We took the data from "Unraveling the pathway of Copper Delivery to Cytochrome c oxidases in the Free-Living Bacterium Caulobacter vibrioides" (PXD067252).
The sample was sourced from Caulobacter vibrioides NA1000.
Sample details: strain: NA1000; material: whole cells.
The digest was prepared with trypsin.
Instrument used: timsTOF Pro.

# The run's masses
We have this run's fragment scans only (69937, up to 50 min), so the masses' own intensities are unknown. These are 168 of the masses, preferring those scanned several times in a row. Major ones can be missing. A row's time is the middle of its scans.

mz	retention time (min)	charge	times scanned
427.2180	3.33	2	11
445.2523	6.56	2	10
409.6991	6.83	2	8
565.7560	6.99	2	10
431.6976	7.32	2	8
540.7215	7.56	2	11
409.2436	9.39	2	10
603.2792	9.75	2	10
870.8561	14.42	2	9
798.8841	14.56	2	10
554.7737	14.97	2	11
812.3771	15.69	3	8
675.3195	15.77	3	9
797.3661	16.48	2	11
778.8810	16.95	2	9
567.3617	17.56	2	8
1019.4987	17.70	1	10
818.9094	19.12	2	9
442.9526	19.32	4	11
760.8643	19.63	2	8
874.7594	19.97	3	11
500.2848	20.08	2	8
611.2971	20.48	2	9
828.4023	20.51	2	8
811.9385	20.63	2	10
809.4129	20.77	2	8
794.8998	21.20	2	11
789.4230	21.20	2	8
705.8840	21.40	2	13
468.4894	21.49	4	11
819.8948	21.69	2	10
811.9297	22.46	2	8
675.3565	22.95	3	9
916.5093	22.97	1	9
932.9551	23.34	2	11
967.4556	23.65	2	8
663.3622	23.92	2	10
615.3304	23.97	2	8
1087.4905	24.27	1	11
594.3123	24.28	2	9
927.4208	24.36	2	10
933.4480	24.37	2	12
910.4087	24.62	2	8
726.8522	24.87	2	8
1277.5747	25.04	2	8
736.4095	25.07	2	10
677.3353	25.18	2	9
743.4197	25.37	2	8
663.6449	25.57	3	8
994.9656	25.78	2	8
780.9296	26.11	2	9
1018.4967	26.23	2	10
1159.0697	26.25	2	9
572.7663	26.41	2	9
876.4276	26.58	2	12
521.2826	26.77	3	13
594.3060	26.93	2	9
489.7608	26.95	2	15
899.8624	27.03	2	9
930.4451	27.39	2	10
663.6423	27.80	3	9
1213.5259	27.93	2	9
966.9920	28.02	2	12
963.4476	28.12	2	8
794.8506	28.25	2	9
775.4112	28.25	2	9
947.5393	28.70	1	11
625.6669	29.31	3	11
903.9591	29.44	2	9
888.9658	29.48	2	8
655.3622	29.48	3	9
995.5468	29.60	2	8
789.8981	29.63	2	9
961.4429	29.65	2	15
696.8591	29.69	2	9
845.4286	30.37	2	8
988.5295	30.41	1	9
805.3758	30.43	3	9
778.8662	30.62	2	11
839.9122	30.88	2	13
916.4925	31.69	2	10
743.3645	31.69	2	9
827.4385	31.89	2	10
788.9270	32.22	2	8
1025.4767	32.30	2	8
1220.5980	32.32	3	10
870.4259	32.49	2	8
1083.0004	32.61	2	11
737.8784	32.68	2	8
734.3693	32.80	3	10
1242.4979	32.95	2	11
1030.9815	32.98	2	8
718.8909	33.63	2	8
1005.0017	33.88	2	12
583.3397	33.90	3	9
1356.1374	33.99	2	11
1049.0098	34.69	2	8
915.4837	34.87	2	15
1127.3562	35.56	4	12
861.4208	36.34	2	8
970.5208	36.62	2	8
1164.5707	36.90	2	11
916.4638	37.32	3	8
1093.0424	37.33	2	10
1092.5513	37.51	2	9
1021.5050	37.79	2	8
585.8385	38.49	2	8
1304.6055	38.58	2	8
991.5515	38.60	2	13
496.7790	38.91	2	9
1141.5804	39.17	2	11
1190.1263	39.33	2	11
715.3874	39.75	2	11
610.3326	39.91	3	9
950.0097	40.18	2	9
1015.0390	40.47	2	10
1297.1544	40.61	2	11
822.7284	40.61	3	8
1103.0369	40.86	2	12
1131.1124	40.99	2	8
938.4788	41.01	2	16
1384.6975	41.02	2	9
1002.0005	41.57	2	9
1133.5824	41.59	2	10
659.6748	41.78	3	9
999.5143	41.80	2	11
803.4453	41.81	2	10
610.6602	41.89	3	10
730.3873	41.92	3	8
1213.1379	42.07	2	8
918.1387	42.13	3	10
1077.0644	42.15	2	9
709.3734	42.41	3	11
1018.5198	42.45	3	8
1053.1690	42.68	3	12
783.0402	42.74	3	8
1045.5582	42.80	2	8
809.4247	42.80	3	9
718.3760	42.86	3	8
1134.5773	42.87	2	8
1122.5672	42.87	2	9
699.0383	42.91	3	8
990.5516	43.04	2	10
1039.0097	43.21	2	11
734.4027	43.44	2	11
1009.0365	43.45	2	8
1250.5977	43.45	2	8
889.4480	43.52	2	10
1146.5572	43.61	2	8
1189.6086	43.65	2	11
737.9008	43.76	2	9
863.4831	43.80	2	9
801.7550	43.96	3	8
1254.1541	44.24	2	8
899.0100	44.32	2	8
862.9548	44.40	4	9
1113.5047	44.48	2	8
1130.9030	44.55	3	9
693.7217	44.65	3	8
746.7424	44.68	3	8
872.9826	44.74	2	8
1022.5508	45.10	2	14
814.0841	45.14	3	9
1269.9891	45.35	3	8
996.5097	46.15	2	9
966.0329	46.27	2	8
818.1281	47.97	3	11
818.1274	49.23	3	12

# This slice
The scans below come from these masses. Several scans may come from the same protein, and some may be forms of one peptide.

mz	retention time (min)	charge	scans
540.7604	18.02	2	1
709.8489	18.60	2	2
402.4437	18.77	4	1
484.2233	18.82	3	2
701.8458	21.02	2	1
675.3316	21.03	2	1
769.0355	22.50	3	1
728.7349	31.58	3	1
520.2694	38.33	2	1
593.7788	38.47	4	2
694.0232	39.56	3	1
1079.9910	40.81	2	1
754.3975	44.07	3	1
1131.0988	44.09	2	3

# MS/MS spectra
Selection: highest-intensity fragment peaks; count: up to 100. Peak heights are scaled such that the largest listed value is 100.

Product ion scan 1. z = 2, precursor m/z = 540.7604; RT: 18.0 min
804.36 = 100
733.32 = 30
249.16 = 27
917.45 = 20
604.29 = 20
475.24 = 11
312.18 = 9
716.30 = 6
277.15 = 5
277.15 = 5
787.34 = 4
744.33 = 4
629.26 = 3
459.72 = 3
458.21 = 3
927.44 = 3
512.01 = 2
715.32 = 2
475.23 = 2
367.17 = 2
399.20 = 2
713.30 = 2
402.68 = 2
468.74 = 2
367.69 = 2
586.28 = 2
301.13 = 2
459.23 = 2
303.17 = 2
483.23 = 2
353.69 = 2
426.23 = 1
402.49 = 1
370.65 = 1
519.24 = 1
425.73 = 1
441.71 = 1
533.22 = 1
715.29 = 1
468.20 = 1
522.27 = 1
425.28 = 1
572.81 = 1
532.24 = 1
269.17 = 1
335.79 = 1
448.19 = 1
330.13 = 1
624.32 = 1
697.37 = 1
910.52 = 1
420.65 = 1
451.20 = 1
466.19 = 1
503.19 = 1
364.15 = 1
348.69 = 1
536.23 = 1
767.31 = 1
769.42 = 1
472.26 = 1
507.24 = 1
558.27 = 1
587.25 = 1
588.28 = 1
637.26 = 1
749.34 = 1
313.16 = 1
Call: YLAEEYHR
Posterior probability: 99%
Identified fragments: {"249.16": "a2", "277.15": "b2", "301.13": "YH internal", "312.18": "y2", "330.13": "AEE internal", "367.17": "y5++", "402.68": "y6++", "458.21": "y3-NH3", "459.23": "y7++", "475.24": "y3", "532.24": "parent-NH3++", "586.28": "y4-H2O", "587.25": "y4-NH3", "604.29": "y4", "715.32": "y5-H2O", "716.30": "y5-NH3", "733.32": "y5", "787.34": "y6-NH3", "804.36": "y6", "917.45": "y7"}

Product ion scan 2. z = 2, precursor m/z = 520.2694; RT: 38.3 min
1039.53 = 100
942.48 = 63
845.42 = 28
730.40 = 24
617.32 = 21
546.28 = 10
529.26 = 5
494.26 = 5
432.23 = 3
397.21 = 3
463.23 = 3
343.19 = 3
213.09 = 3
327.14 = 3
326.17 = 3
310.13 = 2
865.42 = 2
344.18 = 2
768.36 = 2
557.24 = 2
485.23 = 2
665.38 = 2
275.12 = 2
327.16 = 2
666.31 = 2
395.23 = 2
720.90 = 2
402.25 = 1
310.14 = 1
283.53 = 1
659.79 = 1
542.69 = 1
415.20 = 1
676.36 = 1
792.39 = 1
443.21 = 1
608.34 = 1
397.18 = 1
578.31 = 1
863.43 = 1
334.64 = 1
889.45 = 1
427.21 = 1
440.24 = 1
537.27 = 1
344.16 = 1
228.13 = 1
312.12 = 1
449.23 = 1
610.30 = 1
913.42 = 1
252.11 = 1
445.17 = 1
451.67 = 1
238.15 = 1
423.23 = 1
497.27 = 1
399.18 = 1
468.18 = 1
Call: PPDLANAWR
Posterior probability: 99%
Identified fragments: {"213.09": "PD internal", "310.14": "b3", "326.17": "PDL internal", "343.19": "y2-H2O", "344.18": "y2-NH3", "395.23": "a4", "397.21": "PDLA internal", "423.23": "b4", "432.23": "y3", "463.23": "y8-NH3++", "494.26": "b5", "529.26": "y4-NH3", "546.28": "y4", "617.32": "y5", "730.40": "y6", "845.42": "y7", "865.42": "b8", "942.48": "y8", "1039.53": "parent"}

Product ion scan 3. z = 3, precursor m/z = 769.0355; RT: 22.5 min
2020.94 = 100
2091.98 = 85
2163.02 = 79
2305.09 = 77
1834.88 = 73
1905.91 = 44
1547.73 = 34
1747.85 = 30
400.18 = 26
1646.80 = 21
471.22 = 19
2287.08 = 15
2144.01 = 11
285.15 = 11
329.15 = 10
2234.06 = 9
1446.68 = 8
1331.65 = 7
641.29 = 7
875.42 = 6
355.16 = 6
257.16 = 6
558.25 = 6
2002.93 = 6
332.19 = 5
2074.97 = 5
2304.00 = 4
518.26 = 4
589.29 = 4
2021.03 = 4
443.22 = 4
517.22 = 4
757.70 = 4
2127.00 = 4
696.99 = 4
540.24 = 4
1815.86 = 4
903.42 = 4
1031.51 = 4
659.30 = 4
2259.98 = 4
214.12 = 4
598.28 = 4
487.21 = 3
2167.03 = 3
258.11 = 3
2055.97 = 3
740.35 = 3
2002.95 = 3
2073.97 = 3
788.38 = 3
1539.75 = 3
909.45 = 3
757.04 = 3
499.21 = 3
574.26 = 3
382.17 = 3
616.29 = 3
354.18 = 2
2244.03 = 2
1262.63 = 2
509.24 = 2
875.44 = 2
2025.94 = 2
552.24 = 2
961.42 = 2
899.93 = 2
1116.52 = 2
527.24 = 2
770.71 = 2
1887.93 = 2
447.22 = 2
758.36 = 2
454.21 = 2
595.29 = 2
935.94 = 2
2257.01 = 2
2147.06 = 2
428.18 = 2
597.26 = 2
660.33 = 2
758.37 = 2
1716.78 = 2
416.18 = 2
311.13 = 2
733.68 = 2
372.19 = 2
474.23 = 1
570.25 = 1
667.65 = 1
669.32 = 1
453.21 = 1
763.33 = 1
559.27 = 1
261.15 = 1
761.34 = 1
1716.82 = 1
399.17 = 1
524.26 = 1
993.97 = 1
Call: AAAADASTVTDAASAKDQAAADANK
Posterior probability: 99%
Identified fragments: {"214.12": "b3", "257.16": "a4", "258.11": "AAD internal", "261.15": "y2", "285.15": "b4", "329.15": "AAAD internal", "332.19": "y3", "382.17": "b5-H2O", "400.18": "b5", "443.22": "a6", "447.22": "y4", "453.21": "b6-H2O", "471.22": "b6", "518.26": "y5", "540.24": "b7-H2O", "558.25": "b7", "589.29": "y6", "595.29": "y12++", "641.29": "b8-H2O", "659.30": "b8", "660.33": "y7", "740.35": "b9-H2O", "758.37": "b9", "788.38": "y8", "903.42": "y9", "1031.51": "y10", "1116.52": "b13", "1331.65": "y14", "1446.68": "y15", "1547.73": "y16", "1646.80": "y17", "1716.82": "b19", "1747.85": "y18", "1834.88": "y19", "1887.93": "y20-H2O", "1905.91": "y20", "2002.93": "y21-H2O", "2020.94": "y21", "2073.97": "y22-H2O", "2074.97": "y22-NH3", "2091.98": "y22", "2163.02": "y23", "2234.06": "y24", "2305.09": "parent"}

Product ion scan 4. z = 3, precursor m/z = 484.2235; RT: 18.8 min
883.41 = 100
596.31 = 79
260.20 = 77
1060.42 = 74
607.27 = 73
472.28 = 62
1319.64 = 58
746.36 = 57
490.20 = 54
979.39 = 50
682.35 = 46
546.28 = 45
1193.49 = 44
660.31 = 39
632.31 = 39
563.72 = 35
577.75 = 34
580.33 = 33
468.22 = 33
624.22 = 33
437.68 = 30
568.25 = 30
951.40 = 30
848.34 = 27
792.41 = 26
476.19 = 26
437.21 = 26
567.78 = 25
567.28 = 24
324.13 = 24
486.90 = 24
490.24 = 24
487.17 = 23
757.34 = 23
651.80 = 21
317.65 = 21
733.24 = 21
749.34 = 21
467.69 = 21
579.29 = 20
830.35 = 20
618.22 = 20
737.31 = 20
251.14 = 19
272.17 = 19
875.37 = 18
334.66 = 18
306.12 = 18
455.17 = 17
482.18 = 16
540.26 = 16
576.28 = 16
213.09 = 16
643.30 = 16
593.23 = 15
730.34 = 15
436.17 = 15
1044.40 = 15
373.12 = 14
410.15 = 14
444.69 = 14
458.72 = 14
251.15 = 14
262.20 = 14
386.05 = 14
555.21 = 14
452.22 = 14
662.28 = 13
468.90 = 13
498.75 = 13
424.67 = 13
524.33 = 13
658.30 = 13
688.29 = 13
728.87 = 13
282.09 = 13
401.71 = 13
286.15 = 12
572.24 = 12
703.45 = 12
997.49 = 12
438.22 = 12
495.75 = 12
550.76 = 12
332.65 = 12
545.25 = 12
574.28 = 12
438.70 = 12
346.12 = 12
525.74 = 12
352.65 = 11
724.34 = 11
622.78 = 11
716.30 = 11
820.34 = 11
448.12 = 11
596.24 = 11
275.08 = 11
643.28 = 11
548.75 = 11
Call: MGEHLHNC(cam)PDLK
Posterior probability: 99%
Identified fragments: {"260.20": "y2", "306.12": "GEH-H2O internal", "324.13": "GEH internal", "455.17": "b4", "472.28": "y4", "490.20": "b8++", "490.24": "y8-NH3++", "498.75": "y8++", "540.26": "a5", "567.28": "y9++", "568.25": "b5", "596.24": "b10++", "632.31": "y5", "651.80": "y11-NH3++", "660.31": "y11++", "746.36": "y6", "883.41": "y7", "979.39": "b8", "1319.64": "y11"}

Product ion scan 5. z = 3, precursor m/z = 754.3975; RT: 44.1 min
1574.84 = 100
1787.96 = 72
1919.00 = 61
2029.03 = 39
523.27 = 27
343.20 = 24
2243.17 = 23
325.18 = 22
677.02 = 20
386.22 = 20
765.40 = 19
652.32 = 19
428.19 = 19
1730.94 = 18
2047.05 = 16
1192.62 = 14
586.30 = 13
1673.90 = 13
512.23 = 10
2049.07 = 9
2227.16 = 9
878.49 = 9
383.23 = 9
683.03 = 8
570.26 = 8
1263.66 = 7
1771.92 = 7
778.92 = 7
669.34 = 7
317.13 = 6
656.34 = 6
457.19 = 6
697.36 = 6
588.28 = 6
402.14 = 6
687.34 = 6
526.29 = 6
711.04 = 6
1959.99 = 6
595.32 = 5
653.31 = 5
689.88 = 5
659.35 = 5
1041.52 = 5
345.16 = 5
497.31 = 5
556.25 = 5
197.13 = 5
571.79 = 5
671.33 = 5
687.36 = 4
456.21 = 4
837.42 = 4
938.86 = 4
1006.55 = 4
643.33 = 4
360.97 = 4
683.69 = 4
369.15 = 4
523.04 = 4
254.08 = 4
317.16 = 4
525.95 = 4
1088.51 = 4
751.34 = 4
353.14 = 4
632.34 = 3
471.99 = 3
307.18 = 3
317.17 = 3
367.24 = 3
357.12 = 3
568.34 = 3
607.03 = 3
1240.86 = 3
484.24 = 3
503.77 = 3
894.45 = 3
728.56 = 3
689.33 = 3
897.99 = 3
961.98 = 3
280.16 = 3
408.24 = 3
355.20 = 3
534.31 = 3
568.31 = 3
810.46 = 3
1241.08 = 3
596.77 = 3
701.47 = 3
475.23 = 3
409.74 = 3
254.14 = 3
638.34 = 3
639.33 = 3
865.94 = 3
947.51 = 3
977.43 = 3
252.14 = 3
Call: LTQMGGVPTIAWQIIEHPNR
Posterior probability: 99%
Identified fragments: {"197.13": "b2-H2O", "317.13": "QMG internal", "325.18": "b3-H2O", "343.20": "b3", "345.16": "MGGV internal", "355.20": "GVPT internal", "383.23": "PTIA internal", "386.22": "y3", "503.77": "y8++", "523.27": "y4", "570.26": "b6-H2O", "588.28": "b6", "632.34": "y10++", "652.32": "y5", "659.35": "a7", "669.34": "b7-H2O", "687.34": "b7", "765.40": "y6", "778.92": "y13-H2O++", "878.49": "y7", "1006.55": "y8", "1192.62": "y9", "1263.66": "y10", "1574.84": "y13", "1673.90": "y14", "1730.94": "y15", "1787.96": "y16", "1919.00": "y17", "2029.03": "y18-H2O", "2047.05": "y18"}

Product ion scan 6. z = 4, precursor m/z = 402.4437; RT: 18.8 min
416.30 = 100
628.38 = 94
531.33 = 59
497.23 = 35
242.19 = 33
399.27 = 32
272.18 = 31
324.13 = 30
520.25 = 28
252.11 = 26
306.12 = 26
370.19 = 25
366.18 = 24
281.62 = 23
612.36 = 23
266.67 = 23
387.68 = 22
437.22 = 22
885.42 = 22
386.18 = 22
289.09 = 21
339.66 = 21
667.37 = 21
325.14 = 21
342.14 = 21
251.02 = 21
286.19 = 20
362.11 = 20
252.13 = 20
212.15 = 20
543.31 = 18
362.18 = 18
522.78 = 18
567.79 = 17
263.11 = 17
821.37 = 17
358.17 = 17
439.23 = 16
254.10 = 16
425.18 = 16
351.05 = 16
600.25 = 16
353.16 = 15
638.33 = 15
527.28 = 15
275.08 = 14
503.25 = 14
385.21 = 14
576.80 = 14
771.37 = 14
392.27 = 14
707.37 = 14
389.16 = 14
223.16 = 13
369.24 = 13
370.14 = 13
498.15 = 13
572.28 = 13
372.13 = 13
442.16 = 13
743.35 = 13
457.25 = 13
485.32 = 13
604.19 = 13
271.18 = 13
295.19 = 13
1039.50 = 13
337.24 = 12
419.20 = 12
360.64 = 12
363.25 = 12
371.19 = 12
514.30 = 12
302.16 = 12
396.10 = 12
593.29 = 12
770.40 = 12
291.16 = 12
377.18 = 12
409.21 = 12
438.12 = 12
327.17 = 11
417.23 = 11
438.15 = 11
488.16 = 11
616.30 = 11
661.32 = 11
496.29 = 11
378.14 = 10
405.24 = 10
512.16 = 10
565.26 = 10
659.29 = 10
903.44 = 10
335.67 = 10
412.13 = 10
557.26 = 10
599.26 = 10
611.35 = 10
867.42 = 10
Against scan 4, this peptide measures about 156.10 Da heavier. Shifted by that mass, divided by the ion's charge: scan 4's y2 to 416.30 (y3 here), y4 to 628.38 (y5 here), y7 to 1039.50 (y8 here), y8++ to 576.80 (y9++ here).
Call: MGEHLHNC(cam)PDLKR
Posterior probability: 99%
Identified fragments: {"286.19": "y2-NH3", "324.13": "GEH internal", "353.16": "b6++", "399.27": "y3-NH3", "416.30": "y3", "437.22": "GEHL internal", "514.30": "y4-NH3", "520.25": "y8++", "531.33": "y4", "567.79": "y9-H2O++", "576.80": "y9++", "611.35": "y5-NH3", "628.38": "y5", "770.40": "y6-H2O", "771.37": "y6-NH3", "885.42": "y7-NH3", "1039.50": "y8"}

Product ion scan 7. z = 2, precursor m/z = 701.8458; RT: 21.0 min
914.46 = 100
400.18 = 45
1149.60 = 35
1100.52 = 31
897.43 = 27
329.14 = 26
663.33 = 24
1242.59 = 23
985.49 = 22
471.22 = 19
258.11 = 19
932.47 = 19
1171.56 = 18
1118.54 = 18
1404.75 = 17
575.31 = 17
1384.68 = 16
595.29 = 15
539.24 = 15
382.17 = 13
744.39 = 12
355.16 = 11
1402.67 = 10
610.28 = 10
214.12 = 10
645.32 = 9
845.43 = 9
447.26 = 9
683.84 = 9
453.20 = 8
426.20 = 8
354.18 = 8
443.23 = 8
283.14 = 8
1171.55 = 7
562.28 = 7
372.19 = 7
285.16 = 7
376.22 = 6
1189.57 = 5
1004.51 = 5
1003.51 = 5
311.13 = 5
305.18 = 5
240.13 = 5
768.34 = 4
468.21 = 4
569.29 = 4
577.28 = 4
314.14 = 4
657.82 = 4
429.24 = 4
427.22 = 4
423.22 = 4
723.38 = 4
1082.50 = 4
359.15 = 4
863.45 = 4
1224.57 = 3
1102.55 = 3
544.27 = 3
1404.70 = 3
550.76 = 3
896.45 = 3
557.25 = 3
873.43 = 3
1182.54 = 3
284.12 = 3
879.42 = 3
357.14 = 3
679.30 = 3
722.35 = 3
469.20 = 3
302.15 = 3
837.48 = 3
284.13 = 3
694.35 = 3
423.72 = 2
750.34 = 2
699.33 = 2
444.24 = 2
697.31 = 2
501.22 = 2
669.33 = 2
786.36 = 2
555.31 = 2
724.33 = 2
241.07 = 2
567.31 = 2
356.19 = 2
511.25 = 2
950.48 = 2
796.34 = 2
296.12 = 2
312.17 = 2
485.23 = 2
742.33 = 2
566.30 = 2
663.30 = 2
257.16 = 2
Call: none found

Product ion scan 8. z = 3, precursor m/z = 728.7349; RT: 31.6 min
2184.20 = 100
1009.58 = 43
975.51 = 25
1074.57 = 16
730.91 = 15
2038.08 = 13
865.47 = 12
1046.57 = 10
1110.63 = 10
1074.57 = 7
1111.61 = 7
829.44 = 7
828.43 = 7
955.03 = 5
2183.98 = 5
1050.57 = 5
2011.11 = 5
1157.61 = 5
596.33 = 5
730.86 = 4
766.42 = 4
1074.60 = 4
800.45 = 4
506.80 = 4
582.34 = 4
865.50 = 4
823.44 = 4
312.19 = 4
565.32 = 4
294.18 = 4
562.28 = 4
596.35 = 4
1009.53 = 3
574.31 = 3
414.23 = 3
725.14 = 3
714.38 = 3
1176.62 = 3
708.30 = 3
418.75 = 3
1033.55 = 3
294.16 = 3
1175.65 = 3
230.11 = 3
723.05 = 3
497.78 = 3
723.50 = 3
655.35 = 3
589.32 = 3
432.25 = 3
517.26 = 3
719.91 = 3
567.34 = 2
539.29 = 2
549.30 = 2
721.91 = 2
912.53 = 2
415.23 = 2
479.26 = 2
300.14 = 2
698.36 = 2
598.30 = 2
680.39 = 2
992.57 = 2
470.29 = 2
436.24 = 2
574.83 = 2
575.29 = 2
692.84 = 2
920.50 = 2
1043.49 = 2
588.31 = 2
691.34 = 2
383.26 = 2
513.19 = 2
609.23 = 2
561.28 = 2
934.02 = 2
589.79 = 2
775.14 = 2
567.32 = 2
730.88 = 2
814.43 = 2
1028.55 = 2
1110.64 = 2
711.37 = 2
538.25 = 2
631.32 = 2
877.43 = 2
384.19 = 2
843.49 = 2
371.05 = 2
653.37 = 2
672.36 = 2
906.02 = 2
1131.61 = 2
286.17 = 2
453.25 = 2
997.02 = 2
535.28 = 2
Call: GPSYRPAVFVTPAQRPIAEK
Posterior probability: 99%
Identified fragments: {"561.28": "b5", "588.31": "b11++", "596.35": "y11-H2O++", "672.36": "b13++", "711.37": "b7-H2O", "719.91": "y13-NH3++", "723.05": "parent-NH3+++", "814.43": "b15++", "828.43": "b8", "829.44": "b8 iso1", "912.53": "y8", "955.03": "b18++", "975.51": "b9", "992.57": "y9-NH3", "1009.58": "y9", "1046.57": "a10", "1074.57": "b10", "1110.63": "y10", "1157.61": "b11-H2O", "2038.08": "b19", "2184.20": "parent"}

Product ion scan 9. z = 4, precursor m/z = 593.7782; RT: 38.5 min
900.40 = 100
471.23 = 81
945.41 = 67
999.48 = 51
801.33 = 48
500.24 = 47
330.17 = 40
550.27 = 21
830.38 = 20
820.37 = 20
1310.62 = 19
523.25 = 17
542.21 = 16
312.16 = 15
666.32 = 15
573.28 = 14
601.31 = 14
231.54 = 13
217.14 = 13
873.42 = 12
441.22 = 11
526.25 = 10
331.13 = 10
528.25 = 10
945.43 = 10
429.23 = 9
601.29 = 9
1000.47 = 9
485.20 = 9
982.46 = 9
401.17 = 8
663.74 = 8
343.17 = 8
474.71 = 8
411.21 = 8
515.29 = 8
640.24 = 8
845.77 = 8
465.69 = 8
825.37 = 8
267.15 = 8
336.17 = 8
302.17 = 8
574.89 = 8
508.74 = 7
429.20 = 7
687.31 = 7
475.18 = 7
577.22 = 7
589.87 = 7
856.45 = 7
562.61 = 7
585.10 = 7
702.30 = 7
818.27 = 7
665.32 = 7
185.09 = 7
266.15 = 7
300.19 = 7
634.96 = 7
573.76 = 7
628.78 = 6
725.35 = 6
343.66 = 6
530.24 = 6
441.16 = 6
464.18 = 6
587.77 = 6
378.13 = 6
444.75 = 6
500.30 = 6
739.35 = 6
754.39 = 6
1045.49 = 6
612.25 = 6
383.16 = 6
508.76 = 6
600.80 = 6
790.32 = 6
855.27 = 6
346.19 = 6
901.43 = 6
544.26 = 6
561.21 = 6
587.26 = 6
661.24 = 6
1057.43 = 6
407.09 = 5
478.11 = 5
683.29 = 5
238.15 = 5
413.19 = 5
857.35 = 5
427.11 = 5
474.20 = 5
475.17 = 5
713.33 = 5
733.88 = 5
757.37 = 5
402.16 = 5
Call: GREQPFDDVETVVVDNMHER
Posterior probability: 99%
Identified fragments: {"300.19": "TVV internal", "312.16": "VET-H2O internal", "330.17": "VET internal", "343.17": "b3", "343.66": "y5++", "378.13": "FDD internal", "401.17": "y6++", "441.22": "y3", "471.23": "b4", "475.18": "PFDD internal", "500.24": "y8++", "550.27": "b5-H2O", "587.26": "b10++", "628.78": "b11-H2O++", "687.31": "b12++", "801.33": "y6", "820.37": "y14-H2O++", "830.38": "b7", "900.40": "y7", "945.41": "b8", "999.48": "y8", "1310.62": "y11-H2O"}

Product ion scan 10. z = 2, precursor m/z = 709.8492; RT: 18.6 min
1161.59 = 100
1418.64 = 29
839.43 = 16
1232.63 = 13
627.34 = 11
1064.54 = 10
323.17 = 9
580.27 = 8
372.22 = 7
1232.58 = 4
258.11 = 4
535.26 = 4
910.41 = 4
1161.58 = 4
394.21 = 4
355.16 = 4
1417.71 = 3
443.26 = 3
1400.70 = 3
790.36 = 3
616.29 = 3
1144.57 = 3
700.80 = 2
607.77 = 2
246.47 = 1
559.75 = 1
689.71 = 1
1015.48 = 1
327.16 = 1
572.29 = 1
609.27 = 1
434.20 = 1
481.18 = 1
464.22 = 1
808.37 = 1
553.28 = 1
Call: GEAPPQPDPSAPQK
Posterior probability: 99%
Identified fragments: {"258.11": "b3", "355.16": "b4", "372.22": "y3", "394.21": "APPQ internal", "434.20": "b5-H2O", "443.26": "y4", "572.29": "y11-H2O++", "580.27": "b6", "627.34": "y6", "839.43": "y8", "1064.54": "y10", "1144.57": "y11-NH3", "1161.59": "y11", "1232.63": "y12"}

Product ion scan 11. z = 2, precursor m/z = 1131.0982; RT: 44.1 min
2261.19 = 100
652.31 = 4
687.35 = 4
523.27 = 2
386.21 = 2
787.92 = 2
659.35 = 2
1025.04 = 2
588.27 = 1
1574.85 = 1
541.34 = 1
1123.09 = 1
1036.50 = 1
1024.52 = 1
The same neutral mass as scan 5, in a different charge state and at about the same time. Recurring here: that scan's b6, b7, y3, y4, y5 and y13.
Call: LTQMGGVPTIAWQIIEHPNR
Posterior probability: 90%
Identified fragments: {"386.21": "y3", "523.27": "y4", "588.27": "b6", "652.31": "y5", "659.35": "a7", "687.35": "b7", "787.92": "y13++", "1574.85": "y13", "2261.19": "parent"}

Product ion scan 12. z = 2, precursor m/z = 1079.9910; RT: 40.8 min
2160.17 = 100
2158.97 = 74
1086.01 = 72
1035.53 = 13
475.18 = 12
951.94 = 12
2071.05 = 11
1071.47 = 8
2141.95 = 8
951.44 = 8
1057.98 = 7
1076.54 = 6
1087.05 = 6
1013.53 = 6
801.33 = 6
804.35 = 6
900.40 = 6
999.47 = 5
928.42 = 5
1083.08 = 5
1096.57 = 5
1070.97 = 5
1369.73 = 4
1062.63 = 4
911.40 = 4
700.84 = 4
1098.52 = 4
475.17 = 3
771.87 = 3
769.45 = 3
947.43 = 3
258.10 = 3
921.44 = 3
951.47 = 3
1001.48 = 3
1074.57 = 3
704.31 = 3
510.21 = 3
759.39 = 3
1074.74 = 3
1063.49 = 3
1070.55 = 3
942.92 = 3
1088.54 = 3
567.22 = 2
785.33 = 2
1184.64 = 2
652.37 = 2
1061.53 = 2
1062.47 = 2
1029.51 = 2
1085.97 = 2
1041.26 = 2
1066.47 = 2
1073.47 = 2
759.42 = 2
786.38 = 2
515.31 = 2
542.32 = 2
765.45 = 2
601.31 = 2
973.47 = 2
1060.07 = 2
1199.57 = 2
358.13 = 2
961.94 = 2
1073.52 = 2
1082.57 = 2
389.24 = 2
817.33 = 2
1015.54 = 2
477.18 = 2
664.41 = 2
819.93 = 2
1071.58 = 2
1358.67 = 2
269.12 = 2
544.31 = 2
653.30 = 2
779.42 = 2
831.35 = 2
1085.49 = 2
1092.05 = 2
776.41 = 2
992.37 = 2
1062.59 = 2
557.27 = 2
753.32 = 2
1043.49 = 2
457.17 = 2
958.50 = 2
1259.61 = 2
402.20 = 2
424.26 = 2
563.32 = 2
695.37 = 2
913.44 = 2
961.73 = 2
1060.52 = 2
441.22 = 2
Compared with scan 9, this peptide measures about 213.12 Da lighter. The peaks in common include that scan's y3, y6, y7 and y8.
Call: EQPFDDVETVVVDNMHER
Posterior probability: 90%
Identified fragments: {"441.22": "y3", "771.87": "y13++", "801.33": "y6", "831.35": "b7", "900.40": "y7", "928.42": "b16++", "942.92": "y16-NH3++", "951.44": "y16++", "951.94": "y16++ iso1", "999.47": "y8", "1070.97": "parent-H2O++", "1071.47": "parent-NH3++", "1098.52": "y9", "1199.57": "y10", "1358.67": "b12", "2158.97": "parent"}

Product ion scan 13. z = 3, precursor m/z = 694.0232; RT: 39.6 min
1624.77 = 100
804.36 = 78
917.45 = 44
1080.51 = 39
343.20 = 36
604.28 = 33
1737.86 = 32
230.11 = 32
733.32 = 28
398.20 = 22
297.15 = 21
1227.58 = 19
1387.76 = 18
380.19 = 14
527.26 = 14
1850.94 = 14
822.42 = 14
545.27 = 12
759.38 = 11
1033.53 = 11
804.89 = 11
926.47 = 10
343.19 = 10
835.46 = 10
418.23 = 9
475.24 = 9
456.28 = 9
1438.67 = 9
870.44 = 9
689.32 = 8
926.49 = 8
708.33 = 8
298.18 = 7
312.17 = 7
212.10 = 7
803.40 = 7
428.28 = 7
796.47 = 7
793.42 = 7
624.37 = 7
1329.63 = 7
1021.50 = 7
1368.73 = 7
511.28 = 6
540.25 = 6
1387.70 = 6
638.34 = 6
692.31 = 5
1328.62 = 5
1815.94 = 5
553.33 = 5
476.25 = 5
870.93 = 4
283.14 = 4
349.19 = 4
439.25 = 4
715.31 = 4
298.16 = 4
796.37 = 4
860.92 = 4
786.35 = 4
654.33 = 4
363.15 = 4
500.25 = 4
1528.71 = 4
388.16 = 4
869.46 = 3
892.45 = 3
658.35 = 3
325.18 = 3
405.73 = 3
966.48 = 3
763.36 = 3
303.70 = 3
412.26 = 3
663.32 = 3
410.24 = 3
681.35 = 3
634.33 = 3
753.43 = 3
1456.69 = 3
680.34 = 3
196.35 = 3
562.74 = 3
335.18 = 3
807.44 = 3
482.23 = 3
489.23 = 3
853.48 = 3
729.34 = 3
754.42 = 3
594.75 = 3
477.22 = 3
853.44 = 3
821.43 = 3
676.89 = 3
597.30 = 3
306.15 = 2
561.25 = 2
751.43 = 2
Compared with scan 1, the neutral mass is about 999.54 Da heavier. The peaks in common include that scan's y2, y3, y4, y5, y6 and y7.
Call: TQILPAQTFYLAEEYHR
Posterior probability: 99%
Identified fragments: {"212.10": "b2-H2O", "230.11": "b2", "297.15": "PAQ internal", "312.17": "y2", "343.20": "b3", "398.20": "PAQT internal", "410.24": "LPAQ internal", "428.28": "a4", "439.25": "b4-NH3", "456.28": "b4", "475.24": "y3", "545.27": "PAQTF internal", "553.33": "b5", "604.28": "y4", "624.37": "b6", "708.33": "PAQTFY internal", "715.31": "y5-H2O", "733.32": "y5", "786.35": "y6-H2O", "804.36": "y6", "835.46": "b8-H2O", "853.48": "b8", "860.92": "y14-NH3++", "917.45": "y7", "1080.51": "y8", "1227.58": "y9", "1328.62": "y10", "1329.63": "y10 iso1", "1438.67": "y11-H2O", "1456.69": "y11", "1624.77": "y13", "1737.86": "y14", "1850.94": "y15"}

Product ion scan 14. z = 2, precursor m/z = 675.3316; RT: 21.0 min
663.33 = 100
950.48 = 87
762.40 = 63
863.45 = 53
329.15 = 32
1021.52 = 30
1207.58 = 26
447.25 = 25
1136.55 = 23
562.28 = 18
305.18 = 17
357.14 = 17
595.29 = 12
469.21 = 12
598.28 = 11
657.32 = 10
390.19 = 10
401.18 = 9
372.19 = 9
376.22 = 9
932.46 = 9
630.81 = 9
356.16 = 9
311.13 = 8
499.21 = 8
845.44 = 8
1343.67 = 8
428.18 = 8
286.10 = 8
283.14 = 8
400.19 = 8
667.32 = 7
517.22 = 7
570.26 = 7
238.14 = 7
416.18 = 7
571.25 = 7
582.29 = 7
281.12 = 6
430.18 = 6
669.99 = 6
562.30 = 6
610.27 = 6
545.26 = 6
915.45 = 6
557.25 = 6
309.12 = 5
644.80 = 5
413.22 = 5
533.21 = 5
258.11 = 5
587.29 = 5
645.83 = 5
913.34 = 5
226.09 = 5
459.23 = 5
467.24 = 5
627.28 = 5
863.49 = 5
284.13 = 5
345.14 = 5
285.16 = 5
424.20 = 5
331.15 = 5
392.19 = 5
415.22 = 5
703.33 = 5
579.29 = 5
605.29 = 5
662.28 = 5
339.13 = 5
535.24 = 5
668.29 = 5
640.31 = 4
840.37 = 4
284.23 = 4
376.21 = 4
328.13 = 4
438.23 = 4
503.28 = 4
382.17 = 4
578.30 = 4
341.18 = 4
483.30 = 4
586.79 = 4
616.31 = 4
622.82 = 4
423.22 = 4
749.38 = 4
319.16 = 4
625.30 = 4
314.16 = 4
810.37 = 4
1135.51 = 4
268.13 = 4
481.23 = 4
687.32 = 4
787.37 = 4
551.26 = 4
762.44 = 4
Relative to scan 3, the neutral mass is about 955.44 Da lighter. Moved by the same mass: scan 3's y14 to 376.22 (y4 here), y20 to 950.48 (y10 here), y22 to 1136.55 (y12 here), y23 to 1207.58 (y13 here).
Call: AAADASTVTDAASAK
Posterior probability: 99%
Identified fragments: {"258.11": "AAD internal", "305.18": "y3", "311.13": "b4-H2O", "329.15": "b4", "345.14": "ADAS internal", "372.19": "a5", "376.22": "y4", "382.17": "b5-H2O", "400.19": "b5", "423.22": "y9-H2O++", "447.25": "y5", "467.24": "y10-NH3++", "469.21": "b6-H2O", "545.26": "y6-NH3", "562.28": "y6", "570.26": "b7-H2O", "595.29": "y13-H2O++", "630.81": "y14-H2O++", "663.33": "y7", "687.32": "b8", "762.40": "y8", "845.44": "y9-H2O", "863.45": "y9", "932.46": "y10-H2O", "950.48": "y10", "1021.52": "y11", "1136.55": "y12", "1207.58": "y13"}

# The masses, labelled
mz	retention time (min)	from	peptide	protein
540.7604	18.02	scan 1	YLAEEYHR	msrA2
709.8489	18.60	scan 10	GEAPPQPDPSAPQK	3-methylmercaptopropionyl-CoA ligase (A0A0H3C6D9)
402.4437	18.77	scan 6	MGEHLHNC(cam)PDLKR	3-methylmercaptopropionyl-CoA ligase (A0A0H3C6D9)
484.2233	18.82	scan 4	MGEHLHNC(cam)PDLK	3-methylmercaptopropionyl-CoA ligase (A0A0H3C6D9)
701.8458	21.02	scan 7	not assigned	-
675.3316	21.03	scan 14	AAADASTVTDAASAK	Lipoprotein (A0A0H3IXN5)
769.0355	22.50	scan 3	AAAADASTVTDAASAKDQAAADANK	Lipoprotein (A0A0H3IXN5)
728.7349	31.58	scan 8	GPSYRPAVFVTPAQRPIAEK	msrA2
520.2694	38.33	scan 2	PPDLANAWR	Cytokinin riboside 5'-monophosphate phosphoribohydrolase (A0A0H3C6D2)
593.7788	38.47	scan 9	GREQPFDDVETVVVDNMHER	Cytokinin riboside 5'-monophosphate phosphoribohydrolase (A0A0H3C6D2)
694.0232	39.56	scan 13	TQILPAQTFYLAEEYHR	msrA2
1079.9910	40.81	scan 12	EQPFDDVETVVVDNMHER	Cytokinin riboside 5'-monophosphate phosphoribohydrolase (A0A0H3C6D2)
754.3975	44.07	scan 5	LTQMGGVPTIAWQIIEHPNR	3-methylmercaptopropionyl-CoA ligase (A0A0H3C6D9)
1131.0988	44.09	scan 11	LTQMGGVPTIAWQIIEHPNR	3-methylmercaptopropionyl-CoA ligase (A0A0H3C6D9)

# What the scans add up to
- Scans 1, 8 and 13: 3 peptides of Peptide methionine sulfoxide reductase MsrA 2 (msrA2, Q9A9E9). These scans cover residues 116-135 and 151-167 of its 196 residues.
- Scans 2, 9 and 12: 3 peptides of Cytokinin riboside 5'-monophosphate phosphoribohydrolase (CCNA_01372, A0A0H3C6D2). These scans cover residues 77-96 and 162-170 of its 202 residues.
- Scans 3 and 14: 2 peptides of Lipoprotein (CCNA_03938, A0A0H3IXN5). These scans cover residues 39-63 of its 108 residues.
- Scans 4, 5, 6, 10 and 11: 4 peptides of 3-methylmercaptopropionyl-CoA ligase (CCNA_01382, A0A0H3C6D9). These scans cover residues 160-172, 260-273 and 321-340 of its 583 residues.